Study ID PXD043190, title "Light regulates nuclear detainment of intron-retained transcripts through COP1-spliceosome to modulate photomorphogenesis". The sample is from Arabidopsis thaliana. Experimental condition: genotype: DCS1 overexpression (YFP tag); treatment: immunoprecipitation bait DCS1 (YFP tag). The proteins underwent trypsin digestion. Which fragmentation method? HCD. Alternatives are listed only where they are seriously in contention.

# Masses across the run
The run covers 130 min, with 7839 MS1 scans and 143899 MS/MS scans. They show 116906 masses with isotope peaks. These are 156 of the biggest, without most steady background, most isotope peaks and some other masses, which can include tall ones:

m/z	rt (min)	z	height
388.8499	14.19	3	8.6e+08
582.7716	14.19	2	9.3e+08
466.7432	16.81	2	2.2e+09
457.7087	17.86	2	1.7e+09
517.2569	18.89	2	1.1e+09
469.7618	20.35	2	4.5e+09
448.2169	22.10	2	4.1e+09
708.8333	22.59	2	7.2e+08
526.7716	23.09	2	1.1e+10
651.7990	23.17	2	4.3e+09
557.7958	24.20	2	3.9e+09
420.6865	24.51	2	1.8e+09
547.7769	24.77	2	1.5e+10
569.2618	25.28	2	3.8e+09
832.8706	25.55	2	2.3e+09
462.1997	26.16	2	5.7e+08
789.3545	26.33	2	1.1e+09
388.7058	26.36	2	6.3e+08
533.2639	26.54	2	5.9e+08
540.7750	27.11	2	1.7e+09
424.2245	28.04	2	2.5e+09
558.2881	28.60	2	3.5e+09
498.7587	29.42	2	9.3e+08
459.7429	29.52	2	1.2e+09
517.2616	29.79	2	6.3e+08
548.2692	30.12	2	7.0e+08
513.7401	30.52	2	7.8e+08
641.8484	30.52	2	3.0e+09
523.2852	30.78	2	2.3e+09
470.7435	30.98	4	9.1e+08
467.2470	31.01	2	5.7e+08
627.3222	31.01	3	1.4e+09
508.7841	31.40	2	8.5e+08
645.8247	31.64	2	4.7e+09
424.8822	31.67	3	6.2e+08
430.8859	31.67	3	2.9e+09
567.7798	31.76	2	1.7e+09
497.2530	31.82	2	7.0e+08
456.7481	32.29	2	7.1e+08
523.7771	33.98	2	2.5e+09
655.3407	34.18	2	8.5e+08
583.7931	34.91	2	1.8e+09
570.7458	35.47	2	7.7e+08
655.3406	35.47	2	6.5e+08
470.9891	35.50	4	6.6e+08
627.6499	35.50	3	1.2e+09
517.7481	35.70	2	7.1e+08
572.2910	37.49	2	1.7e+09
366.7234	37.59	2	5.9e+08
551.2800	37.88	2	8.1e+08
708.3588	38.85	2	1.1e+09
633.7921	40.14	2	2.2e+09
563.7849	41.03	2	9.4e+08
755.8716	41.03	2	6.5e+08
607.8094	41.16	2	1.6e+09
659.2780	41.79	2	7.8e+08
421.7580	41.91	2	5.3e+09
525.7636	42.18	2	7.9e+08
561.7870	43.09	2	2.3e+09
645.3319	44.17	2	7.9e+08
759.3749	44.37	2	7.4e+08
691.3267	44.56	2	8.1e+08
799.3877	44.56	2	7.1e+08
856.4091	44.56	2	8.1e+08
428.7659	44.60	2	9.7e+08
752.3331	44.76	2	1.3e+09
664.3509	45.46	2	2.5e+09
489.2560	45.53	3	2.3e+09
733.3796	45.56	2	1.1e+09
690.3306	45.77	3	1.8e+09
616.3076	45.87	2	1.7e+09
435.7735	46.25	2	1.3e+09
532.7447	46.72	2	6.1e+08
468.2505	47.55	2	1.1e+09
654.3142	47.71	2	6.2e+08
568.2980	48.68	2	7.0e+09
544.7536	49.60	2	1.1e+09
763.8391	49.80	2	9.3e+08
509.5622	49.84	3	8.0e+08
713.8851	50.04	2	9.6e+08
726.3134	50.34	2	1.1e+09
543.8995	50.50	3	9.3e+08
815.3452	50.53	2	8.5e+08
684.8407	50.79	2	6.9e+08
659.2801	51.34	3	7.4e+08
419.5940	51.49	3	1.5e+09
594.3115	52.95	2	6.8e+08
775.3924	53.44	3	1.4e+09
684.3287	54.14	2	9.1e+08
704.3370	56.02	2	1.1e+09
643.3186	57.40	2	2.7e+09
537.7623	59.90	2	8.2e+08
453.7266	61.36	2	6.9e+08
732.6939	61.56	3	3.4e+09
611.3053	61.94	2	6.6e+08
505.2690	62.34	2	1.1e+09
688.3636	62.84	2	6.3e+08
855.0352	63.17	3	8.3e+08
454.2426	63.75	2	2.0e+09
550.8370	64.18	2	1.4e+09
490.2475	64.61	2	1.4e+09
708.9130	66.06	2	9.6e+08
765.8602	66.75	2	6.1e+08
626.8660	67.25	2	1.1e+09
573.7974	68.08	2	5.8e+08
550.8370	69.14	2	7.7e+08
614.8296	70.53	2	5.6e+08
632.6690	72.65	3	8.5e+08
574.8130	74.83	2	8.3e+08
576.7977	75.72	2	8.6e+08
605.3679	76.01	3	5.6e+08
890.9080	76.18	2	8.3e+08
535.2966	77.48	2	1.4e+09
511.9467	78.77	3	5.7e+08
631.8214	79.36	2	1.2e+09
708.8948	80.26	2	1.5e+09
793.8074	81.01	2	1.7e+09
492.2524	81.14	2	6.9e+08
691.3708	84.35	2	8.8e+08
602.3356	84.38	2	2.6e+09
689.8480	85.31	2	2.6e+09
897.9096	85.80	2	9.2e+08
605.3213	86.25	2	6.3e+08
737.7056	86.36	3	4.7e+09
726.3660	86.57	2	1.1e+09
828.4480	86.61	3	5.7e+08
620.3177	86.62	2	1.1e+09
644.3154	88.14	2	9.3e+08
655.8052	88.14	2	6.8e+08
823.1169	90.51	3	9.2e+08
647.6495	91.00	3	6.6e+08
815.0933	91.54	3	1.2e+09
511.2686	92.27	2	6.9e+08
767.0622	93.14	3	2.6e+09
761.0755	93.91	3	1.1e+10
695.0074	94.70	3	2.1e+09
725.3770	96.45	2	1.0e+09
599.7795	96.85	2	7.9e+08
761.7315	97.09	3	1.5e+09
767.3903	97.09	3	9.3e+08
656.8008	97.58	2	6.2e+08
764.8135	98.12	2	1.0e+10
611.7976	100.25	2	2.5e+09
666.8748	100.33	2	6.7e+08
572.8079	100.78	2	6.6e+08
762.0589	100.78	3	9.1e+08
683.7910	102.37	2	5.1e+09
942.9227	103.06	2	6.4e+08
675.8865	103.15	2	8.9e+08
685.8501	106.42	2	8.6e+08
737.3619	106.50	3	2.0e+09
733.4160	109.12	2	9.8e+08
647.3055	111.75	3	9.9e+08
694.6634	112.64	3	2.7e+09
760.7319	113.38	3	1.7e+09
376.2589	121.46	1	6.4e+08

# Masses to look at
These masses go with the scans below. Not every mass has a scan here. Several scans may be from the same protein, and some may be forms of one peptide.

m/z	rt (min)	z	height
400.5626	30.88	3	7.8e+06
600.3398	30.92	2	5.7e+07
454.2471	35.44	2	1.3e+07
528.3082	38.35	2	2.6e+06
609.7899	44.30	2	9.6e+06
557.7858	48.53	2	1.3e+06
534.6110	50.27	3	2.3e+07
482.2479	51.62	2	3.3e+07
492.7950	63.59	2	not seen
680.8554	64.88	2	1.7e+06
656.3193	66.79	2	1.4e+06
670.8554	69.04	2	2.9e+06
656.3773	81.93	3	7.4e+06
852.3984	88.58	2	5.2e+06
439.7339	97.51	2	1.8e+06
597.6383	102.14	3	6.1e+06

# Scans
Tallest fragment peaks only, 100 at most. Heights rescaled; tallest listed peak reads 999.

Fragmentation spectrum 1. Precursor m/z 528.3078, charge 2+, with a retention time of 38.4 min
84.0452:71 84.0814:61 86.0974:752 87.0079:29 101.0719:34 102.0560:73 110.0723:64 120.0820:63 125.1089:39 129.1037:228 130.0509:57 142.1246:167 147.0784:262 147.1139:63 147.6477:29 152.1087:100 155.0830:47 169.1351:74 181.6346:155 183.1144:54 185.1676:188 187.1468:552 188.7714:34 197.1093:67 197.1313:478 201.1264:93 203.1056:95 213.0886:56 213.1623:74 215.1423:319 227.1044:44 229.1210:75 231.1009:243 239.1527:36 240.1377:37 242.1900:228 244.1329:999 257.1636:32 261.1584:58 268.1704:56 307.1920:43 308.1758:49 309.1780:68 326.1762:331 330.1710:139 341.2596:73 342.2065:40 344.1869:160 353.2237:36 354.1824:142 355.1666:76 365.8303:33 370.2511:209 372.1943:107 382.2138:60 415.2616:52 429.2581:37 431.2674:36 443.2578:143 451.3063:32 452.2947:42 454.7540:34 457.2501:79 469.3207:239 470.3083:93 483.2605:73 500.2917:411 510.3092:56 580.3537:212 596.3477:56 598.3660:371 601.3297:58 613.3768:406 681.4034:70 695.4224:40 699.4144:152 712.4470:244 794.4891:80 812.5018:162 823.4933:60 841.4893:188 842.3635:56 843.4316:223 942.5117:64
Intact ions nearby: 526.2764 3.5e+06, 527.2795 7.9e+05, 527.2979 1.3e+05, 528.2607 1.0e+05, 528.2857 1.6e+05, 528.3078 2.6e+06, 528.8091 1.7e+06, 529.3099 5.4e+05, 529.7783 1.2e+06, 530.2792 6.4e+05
Candidate: LTEVLKQPQ (0.99)
Ions assigned: 84.0452: imm E-H2O, 84.0814: imm K-NH3, 86.0974: imm L/I, 101.0719: imm Q, 102.0560: imm E, 130.0509: y1-NH3, 147.0784: y1, 185.1676: int VL-CO, 187.1468: a2, 197.1313: b2-H2O, 201.1264: int EV-CO, 203.1056: int TE-CO, 213.0886: int TE-H2O, 213.1623: int VL, 215.1423: b2, 227.1044: y2-NH3, 229.1210: int EV, 231.1009: int TE, 242.1900: int LK, 244.1329: y2, 257.1636: int KQ, 307.1920: y5(2+), 326.1762: b3-H2O, 330.1710: int TEV, 341.2596: int VLK, 342.2065: int EVL, 344.1869: b3, 354.1824: y3-H2O, 355.1666: y3-NH3, 370.2511: int LKQ, 372.1943: y3, 415.2616: a4, 443.2578: b4, 469.3207: int VLKQ, 470.3083: int EVLK, 483.2605: y4-NH3, 500.2917: y4, 596.3477: y5-NH3, 613.3768: y5, 695.4224: y6-NH3, 712.4470: y6, 794.4891: b7-H2O, 812.5018: b7, 841.4893: y7

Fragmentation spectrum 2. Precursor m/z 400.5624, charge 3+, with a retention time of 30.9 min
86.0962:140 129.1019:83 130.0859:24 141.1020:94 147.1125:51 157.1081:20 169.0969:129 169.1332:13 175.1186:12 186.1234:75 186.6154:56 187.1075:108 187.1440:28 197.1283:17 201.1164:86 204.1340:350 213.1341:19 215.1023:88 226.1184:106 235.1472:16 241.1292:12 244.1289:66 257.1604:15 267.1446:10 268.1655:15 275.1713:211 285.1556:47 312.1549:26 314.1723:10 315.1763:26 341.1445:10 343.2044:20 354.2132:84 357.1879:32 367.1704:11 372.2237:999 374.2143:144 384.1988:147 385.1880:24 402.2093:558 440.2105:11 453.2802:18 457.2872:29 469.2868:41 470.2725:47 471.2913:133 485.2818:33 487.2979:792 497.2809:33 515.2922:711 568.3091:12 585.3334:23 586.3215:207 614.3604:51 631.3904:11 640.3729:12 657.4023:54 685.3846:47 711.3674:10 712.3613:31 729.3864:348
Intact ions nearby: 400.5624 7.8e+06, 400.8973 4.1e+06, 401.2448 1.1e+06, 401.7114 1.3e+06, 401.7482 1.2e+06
Candidate: RTGSIVDVPAGK (0.99)
Ions assigned: 86.0962: imm L/I, 129.1019: y1-H2O, 130.0859: y1-NH3, 141.1020: int PA-CO, 147.1125: y1, 169.0969: int PA, 169.1332: int VP-CO, 186.1234: y2-H2O, 186.6154: y4(2+), 187.1075: y2-NH3, 197.1283: int VP, 204.1340: y2, 215.1023: int VD, 226.1184: int PAG, 241.1292: b2-NH3, 257.1604: y3-H2O, 268.1655: int VPA, 275.1713: y3, 312.1549: int DVP, 314.1723: int VDV, 315.1763: b3, 354.2132: y4-H2O, 372.2237: y4, 374.2143: a4, 384.1988: b4-H2O, 402.2093: b4, 471.2913: y5, 487.2979: a5, 497.2809: b5-H2O, 515.2922: b5, 568.3091: y6-H2O, 586.3215: y6, 614.3604: b6, 685.3846: y7, 712.3613: b7-NH3, 729.3864: b7

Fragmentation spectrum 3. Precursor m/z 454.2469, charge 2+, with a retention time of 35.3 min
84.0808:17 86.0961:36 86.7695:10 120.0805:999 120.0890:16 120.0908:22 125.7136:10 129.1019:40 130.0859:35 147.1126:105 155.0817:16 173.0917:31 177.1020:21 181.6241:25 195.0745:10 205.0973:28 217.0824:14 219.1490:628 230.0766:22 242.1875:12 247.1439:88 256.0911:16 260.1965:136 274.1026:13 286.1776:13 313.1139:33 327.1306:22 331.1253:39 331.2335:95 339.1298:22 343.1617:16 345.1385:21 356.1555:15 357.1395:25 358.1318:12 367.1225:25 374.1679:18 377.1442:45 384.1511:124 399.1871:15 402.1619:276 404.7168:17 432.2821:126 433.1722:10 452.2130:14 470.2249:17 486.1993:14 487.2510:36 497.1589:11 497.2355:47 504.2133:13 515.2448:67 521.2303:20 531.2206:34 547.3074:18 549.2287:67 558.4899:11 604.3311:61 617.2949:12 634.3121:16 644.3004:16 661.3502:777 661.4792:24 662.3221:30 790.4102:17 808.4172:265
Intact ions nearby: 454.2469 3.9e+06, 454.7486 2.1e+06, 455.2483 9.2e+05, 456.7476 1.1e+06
Candidate: VFGGDTAIK (0.99)
Ions assigned: 84.0808: imm K-NH3, 86.0961: imm L/I, 120.0805: imm F, 129.1019: y1-H2O, 130.0859: y1-NH3, 147.1126: y1, 155.0817: int TA-H2O, 173.0917: int TA, 177.1020: int FG-CO, 205.0973: int FG, 217.0824: int DT, 219.1490: a2, 230.0766: int GGD, 242.1875: y2-H2O, 247.1439: b2, 256.0911: int GDT-H2O, 260.1965: y2, 274.1026: int GDT, 286.1776: int TAI, 331.1253: int GGDT, 331.2335: y3, 345.1385: int GDTA, 377.1442: int FGGD, 404.7168: y8(2+), 432.2821: y4, 547.3074: y5, 604.3311: y6, 661.3502: y7, 790.4102: y8-H2O, 808.4172: y8

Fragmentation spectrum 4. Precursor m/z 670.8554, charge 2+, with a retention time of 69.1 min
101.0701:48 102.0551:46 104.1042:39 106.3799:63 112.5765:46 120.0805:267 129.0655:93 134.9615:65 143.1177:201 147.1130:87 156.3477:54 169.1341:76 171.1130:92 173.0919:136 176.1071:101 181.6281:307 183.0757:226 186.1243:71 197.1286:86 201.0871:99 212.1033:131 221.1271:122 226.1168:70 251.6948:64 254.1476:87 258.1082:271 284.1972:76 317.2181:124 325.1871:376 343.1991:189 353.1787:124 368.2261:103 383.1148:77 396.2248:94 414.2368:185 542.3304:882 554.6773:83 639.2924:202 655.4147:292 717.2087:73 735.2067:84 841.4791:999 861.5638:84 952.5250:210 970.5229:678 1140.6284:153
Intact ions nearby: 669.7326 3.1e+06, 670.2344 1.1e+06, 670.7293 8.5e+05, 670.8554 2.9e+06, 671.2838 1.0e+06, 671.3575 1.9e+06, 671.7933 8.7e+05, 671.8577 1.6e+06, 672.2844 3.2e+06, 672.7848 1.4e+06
Candidate: EAGLEGELPQGIK (0.99)
Ions assigned: 101.0701: imm Q, 102.0551: a1, 129.0655: int AG, 143.1177: int GL-CO, 147.1130: y1, 171.1130: int GL, 173.0919: a2, 183.0757: b2-H2O, 201.0871: b2, 226.1168: int PQ, 258.1082: b3, 317.2181: y3, 353.1787: b4-H2O, 396.2248: int LPQG, 542.3304: y5, 655.4147: y6, 841.4791: y8, 970.5229: y9, 1140.6284: y11

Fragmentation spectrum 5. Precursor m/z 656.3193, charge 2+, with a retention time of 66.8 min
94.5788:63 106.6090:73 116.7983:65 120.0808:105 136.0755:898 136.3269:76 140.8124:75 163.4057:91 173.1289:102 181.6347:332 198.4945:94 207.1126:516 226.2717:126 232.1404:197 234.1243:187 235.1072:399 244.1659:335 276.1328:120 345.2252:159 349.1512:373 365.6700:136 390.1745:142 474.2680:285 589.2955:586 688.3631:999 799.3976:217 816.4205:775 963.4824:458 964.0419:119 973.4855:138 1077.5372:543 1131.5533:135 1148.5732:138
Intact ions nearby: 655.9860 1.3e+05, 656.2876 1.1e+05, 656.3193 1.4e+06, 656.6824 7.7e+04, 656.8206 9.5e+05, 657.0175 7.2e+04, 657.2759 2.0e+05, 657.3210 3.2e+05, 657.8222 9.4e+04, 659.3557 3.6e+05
Candidate: YANFQVDEIGR (0.99)
Ions assigned: 120.0808: imm F, 136.0755: imm Y, 207.1126: a2, 232.1404: y2, 235.1072: b2, 276.1328: int FQ, 345.2252: y3, 349.1512: b3, 390.1745: int NFQ, 474.2680: y4, 589.2955: y5, 688.3631: y6, 799.3976: y7-NH3, 816.4205: y7, 963.4824: y8, 1077.5372: y9, 1131.5533: y10-NH3, 1148.5732: y10

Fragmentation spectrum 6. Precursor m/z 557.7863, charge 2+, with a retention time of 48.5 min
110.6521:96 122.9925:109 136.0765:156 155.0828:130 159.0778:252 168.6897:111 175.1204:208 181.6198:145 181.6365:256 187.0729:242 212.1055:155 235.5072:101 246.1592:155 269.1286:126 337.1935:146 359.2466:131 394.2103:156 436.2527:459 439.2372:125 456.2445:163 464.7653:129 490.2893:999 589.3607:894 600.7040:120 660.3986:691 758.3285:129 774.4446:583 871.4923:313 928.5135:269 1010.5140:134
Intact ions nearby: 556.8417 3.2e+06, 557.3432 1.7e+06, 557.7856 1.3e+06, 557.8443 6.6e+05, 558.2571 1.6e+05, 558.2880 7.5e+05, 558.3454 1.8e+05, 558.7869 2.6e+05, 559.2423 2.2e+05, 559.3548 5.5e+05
Candidate: DAGPNAVMIAR (0.99)
Ions assigned: 155.0828: int GP, 159.0778: a2, 175.1204: y1, 187.0729: b2, 212.1055: int PN, 246.1592: y2, 269.1286: int GPN, 359.2466: y3, 436.2527: y8(2+), 456.2445: y9-NH3(2+), 464.7653: y9(2+), 490.2893: y4, 589.3607: y5, 660.3986: y6, 774.4446: y7, 871.4923: y8, 928.5135: y9

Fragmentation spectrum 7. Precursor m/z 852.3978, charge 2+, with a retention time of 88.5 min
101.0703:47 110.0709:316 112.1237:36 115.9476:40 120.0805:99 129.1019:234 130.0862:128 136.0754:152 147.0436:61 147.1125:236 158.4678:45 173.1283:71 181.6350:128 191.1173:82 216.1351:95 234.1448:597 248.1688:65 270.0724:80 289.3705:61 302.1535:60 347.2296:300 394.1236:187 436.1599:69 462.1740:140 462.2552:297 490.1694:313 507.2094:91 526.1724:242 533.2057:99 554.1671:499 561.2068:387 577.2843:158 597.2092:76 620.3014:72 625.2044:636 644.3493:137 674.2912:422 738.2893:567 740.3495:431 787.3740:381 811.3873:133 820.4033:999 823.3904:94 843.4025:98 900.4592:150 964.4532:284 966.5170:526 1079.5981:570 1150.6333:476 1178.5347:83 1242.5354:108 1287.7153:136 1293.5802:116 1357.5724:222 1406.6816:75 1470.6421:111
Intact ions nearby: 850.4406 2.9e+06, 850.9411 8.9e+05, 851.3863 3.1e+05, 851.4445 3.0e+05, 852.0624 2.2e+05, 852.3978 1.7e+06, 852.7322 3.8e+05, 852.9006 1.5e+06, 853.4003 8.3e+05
Candidate: DN[Ammonia-loss]GM[Oxidation]HALIIYDDLSK (0.70)
Ions assigned: 110.0709: imm H, 129.1019: y1-H2O, 130.0862: y1-NH3, 136.0754: imm Y, 147.1125: y1, 216.1351: y2-H2O, 234.1448: y2, 270.0724: b3, 347.2296: y3, 394.1236: int YDD, 462.2552: y4, 490.1694: b5-CH4SO, 507.2094: int IYDD, 526.1724: a5, 554.1671: b5, 561.2068: b6-CH4SO, 577.2843: y5, 597.2092: a6, 625.2044: b6, 644.3493: y11(2+), 674.2912: b7-CH4SO, 738.2893: b7, 740.3495: y6, 787.3740: b8-CH4SO, 820.4033: precursor-CH4SO(2+), 843.4025: precursor-H2O(2+), 900.4592: b9-CH4SO, 964.4532: b9, 966.5170: y8, 1079.5981: y9, 1150.6333: y10, 1242.5354: b11, 1293.5802: b12-CH4SO, 1357.5724: b12, 1470.6421: b13

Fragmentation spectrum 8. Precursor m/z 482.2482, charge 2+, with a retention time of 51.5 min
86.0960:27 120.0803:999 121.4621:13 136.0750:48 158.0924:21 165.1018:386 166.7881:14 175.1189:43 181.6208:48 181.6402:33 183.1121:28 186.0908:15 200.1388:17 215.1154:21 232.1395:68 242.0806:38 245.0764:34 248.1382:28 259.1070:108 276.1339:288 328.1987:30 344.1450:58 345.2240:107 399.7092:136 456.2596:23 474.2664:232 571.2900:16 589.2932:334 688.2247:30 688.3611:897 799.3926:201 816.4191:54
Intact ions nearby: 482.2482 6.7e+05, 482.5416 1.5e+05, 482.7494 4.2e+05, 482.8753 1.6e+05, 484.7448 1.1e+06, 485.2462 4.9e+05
Compared with scan 5, this peptide measures about 348.14 Da lighter. The peaks in common include that scan's y2, y3, y4, y5, y6 and y7.
Candidate: FQVDEIGR (0.99)
Ions assigned: 86.0960: imm L/I, 120.0803: imm F, 158.0924: y1-NH3, 175.1189: y1, 215.1154: y2-NH3, 232.1395: y2, 245.0764: int DE, 248.1382: a2, 259.1070: b2-NH3, 276.1339: b2, 328.1987: y3-NH3, 344.1450: int VDE, 345.2240: y3, 399.7092: y7-H2O(2+), 456.2596: y4-H2O, 474.2664: y4, 589.2932: y5, 688.3611: y6, 799.3926: y7-NH3, 816.4191: y7

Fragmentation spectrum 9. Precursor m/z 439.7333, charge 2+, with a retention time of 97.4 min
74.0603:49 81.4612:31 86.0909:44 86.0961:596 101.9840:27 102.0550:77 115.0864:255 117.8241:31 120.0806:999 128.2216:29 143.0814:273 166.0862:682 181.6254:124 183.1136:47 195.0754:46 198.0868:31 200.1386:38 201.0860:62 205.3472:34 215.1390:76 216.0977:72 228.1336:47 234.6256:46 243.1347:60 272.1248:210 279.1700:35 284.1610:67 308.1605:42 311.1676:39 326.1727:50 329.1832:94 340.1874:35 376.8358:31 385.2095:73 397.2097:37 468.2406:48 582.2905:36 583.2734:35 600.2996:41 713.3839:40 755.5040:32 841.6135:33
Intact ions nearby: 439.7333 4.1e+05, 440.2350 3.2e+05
Candidate: AAELTNLF (0.98)
Ions assigned: 74.0603: imm T, 86.0961: imm L/I, 102.0550: imm E, 115.0864: a2, 120.0806: imm F, 143.0814: b2, 166.0862: y1, 198.0868: int TN-H2O, 200.1386: int NL-CO, 201.0860: int AE, 215.1390: int LT, 216.0977: int TN, 228.1336: int NL, 243.1347: int EL, 272.1248: b3, 279.1700: y2, 329.1832: int LTN, 385.2095: b4, 468.2406: b5-H2O, 582.2905: b6-H2O, 583.2734: b6-NH3, 600.2996: b6, 713.3839: b7

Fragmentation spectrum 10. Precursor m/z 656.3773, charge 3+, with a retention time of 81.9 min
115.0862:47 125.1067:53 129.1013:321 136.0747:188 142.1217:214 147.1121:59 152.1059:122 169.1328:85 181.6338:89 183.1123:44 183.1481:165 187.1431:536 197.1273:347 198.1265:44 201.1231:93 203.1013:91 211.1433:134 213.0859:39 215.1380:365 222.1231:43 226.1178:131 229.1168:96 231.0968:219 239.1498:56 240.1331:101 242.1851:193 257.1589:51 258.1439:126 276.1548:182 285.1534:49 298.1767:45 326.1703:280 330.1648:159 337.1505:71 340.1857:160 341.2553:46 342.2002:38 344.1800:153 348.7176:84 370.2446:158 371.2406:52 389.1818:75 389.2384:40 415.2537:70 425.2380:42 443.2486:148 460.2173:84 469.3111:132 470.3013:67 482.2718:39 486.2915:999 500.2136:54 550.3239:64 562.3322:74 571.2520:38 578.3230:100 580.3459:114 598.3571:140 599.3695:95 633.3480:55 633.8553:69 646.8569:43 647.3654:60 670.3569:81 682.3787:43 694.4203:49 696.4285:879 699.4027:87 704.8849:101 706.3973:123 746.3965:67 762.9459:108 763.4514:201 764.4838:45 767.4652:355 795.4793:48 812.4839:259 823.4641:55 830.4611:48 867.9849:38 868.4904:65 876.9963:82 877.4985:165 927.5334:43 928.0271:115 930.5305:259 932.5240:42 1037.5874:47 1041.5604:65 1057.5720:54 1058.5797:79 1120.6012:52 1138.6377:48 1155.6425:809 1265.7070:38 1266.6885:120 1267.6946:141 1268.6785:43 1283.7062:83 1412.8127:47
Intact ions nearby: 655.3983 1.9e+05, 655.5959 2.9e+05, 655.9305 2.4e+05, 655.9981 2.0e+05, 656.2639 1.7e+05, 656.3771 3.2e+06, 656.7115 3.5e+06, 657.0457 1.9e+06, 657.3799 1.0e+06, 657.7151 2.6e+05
Relative to scan 1, the neutral mass is about 911.51 Da heavier. The peaks in common include that scan's b2, b3, b4 and b7. Moved by the same mass, divided by the ion's charge: that scan's y1 to 1058.5797 (y9 here), y2 to 1155.6425 (y10 here), y3 to 1283.7062 (y11 here), y5(2+) to 762.9459 (y13(2+) here).
Candidate: LTEVLKQPQYAPLPIEK (0.99)
Ions assigned: 129.1013: y1-H2O, 136.0747: imm Y, 147.1121: y1, 183.1481: int PL-CO, 187.1431: a2, 197.1273: b2-H2O, 201.1231: int EV-CO, 203.1013: int TE-CO, 211.1433: int PL, 213.0859: int TE-H2O, 215.1380: b2, 226.1178: int QP, 229.1168: int EV, 231.0968: int TE, 242.1851: int LK, 257.1589: int KQ, 258.1439: y2-H2O, 276.1548: y2, 326.1703: b3-H2O, 330.1648: int TEV, 340.1857: int PIE, 341.2553: int VLK, 342.2002: int EVL, 344.1800: b3, 348.7176: y6(2+), 370.2446: int LKQ, 389.1818: int PQY, 389.2384: y3, 415.2537: a4, 425.2380: b4-H2O, 443.2486: b4, 460.2173: int PQYA, 469.3111: int VLKQ, 482.2718: int KQPQ, 486.2915: y4, 550.3239: int PLPIE, 578.3230: y10(2+), 599.3695: y5, 633.3480: y11-H2O(2+), 633.8553: y11-H2O(2+) isotope, 670.3569: int PQYAPL, 696.4285: y6, 706.3973: y12(2+), 762.9459: y13(2+), 767.4652: y7, 812.4839: b7, 867.9849: y15-H2O(2+), 868.4904: y15-NH3(2+), 876.9963: y15(2+), 877.4985: y15(2+) isotope, 927.5334: y16(2+), 930.5305: y8, 1037.5874: b9, 1041.5604: y9-NH3, 1058.5797: y9, 1155.6425: y10, 1266.6885: y11-NH3, 1267.6946: y11-NH3 isotope, 1283.7062: y11

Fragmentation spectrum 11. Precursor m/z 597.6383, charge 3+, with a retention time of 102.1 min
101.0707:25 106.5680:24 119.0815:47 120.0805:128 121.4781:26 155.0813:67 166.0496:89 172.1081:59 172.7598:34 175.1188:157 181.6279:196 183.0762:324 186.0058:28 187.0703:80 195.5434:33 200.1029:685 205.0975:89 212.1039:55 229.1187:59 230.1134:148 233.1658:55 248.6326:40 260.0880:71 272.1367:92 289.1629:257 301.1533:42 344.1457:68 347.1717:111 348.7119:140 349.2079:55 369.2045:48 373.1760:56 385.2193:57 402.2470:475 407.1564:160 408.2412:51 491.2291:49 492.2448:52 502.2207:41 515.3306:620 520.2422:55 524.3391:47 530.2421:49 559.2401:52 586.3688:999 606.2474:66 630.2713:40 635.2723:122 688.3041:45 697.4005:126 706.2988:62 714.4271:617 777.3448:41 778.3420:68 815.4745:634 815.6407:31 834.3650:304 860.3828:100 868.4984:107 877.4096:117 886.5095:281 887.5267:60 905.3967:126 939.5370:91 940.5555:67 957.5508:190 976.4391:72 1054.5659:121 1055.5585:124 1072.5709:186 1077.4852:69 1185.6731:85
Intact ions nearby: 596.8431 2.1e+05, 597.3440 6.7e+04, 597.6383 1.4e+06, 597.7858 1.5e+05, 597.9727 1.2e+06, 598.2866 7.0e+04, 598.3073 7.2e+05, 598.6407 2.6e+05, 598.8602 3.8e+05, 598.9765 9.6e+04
Candidate: AQFGSDLDAATQALLNR (0.99)
Ions assigned: 101.0707: imm Q, 120.0805: imm F, 172.1081: a2, 175.1188: y1, 183.0762: b2-NH3, 187.0703: int DA, 200.1029: b2, 205.0975: int FG, 212.1039: int TQ-H2O, 229.1187: int DL, 230.1134: int TQ, 260.0880: int GSD, 272.1367: y2-NH3, 289.1629: y2, 301.1533: int ATQ, 344.1457: int DLD, 347.1717: b3, 349.2079: y6-NH3(2+), 385.2193: y3-NH3, 402.2470: y3, 407.1564: int FGSD, 408.2412: y7(2+), 491.2291: b5, 515.3306: y4, 586.3688: y5, 606.2474: b6, 697.4005: y6-NH3, 714.4271: y6, 815.4745: y7, 834.3650: b8, 868.4984: y8-H2O, 877.4096: a9, 886.5095: y8, 905.3967: b9, 939.5370: y9-H2O, 957.5508: y9, 976.4391: b10, 1054.5659: y10-H2O, 1055.5585: y10-NH3, 1072.5709: y10, 1077.4852: b11

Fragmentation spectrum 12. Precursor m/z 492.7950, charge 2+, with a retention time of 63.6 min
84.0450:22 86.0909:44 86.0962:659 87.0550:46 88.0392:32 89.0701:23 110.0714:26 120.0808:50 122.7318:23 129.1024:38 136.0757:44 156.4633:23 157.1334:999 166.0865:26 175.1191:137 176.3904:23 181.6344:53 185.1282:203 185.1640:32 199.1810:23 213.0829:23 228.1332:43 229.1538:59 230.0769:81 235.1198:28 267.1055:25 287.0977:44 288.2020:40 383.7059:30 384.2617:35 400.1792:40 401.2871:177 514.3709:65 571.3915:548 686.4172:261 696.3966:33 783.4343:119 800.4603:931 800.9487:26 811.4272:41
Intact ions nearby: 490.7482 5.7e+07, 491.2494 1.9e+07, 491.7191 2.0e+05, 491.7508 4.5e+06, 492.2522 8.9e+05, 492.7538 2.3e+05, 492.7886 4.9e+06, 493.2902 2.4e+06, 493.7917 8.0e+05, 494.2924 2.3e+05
Candidate: AINDGILLR (0.99)
Ions assigned: 86.0962: imm L/I, 87.0550: imm N, 88.0392: imm D, 157.1334: a2, 175.1191: y1, 185.1282: b2, 228.1332: int IN, 230.0769: int ND, 287.0977: int NDG, 288.2020: y2, 384.2617: y3-NH3, 400.1792: int INDG, 401.2871: y3, 514.3709: y4, 571.3915: y5, 686.4172: y6, 783.4343: y7-NH3, 800.4603: y7

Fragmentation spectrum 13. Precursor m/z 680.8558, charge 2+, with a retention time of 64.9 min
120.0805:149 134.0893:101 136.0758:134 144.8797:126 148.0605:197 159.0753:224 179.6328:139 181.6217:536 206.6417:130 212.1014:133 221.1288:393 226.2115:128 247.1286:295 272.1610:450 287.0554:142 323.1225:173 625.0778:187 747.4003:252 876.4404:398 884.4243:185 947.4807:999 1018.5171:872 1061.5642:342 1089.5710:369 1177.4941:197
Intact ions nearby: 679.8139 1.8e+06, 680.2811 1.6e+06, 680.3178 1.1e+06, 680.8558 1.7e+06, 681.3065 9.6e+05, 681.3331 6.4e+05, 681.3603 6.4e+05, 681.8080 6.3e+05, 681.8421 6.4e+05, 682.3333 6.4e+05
Candidate: SALAAAEETAISAR (0.90)
Ions assigned: 159.0753: b2, 272.1610: b3, 747.4003: y7, 876.4404: y8, 947.4807: y9, 1018.5171: y10

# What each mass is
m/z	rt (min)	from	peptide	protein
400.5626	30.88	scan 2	RTGSIVDVPAGK	ATPA
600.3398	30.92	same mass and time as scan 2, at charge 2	RTGSIVDVPAGK	ATPA
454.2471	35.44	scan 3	VFGGDTAIK	ATPA
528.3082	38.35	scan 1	LTEVLKQPQ	ATPA
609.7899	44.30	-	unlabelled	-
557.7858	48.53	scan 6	DAGPNAVMIAR	MVD1
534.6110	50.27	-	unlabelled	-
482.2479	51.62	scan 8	FQVDEIGR	ATPA
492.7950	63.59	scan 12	AINDGILLR	FPS1 (or a close relative)
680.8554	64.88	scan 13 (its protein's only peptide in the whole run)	SALAAAEETAISAR	RRM domain-containing protein (A0A178WJ97) (rests on one peptide)
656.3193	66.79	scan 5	YANFQVDEIGR	ATPA
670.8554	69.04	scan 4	EAGLEGELPQGIK	MVD1
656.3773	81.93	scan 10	LTEVLKQPQYAPLPIEK	ATPA
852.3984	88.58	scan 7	DN[Ammonia-loss]GM[Oxidation]HALIIYDDLSK (uncertain)	ATPA, if the peptide is right
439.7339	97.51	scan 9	AAELTNLF	ATPA
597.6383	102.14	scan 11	AQFGSDLDAATQALLNR	ATPA

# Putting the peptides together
- Scans 1, 2, 3, 5, 8, 9, 10 and 11: 8 peptides of ATP synthase subunit alpha, mitochondrial (ATPA, P92549). These scans cover residues 7-14, 22-32, 77-85, 92-103, 407-423 and 427-443 of its 507 residues. Scan 7 may belong here too.
- Scans 4 and 6: 2 peptides of Diphosphomevalonate decarboxylase MVD1, peroxisomal (MVD1, O23722). These scans cover residues 310-320 and 357-369 of its 412 residues.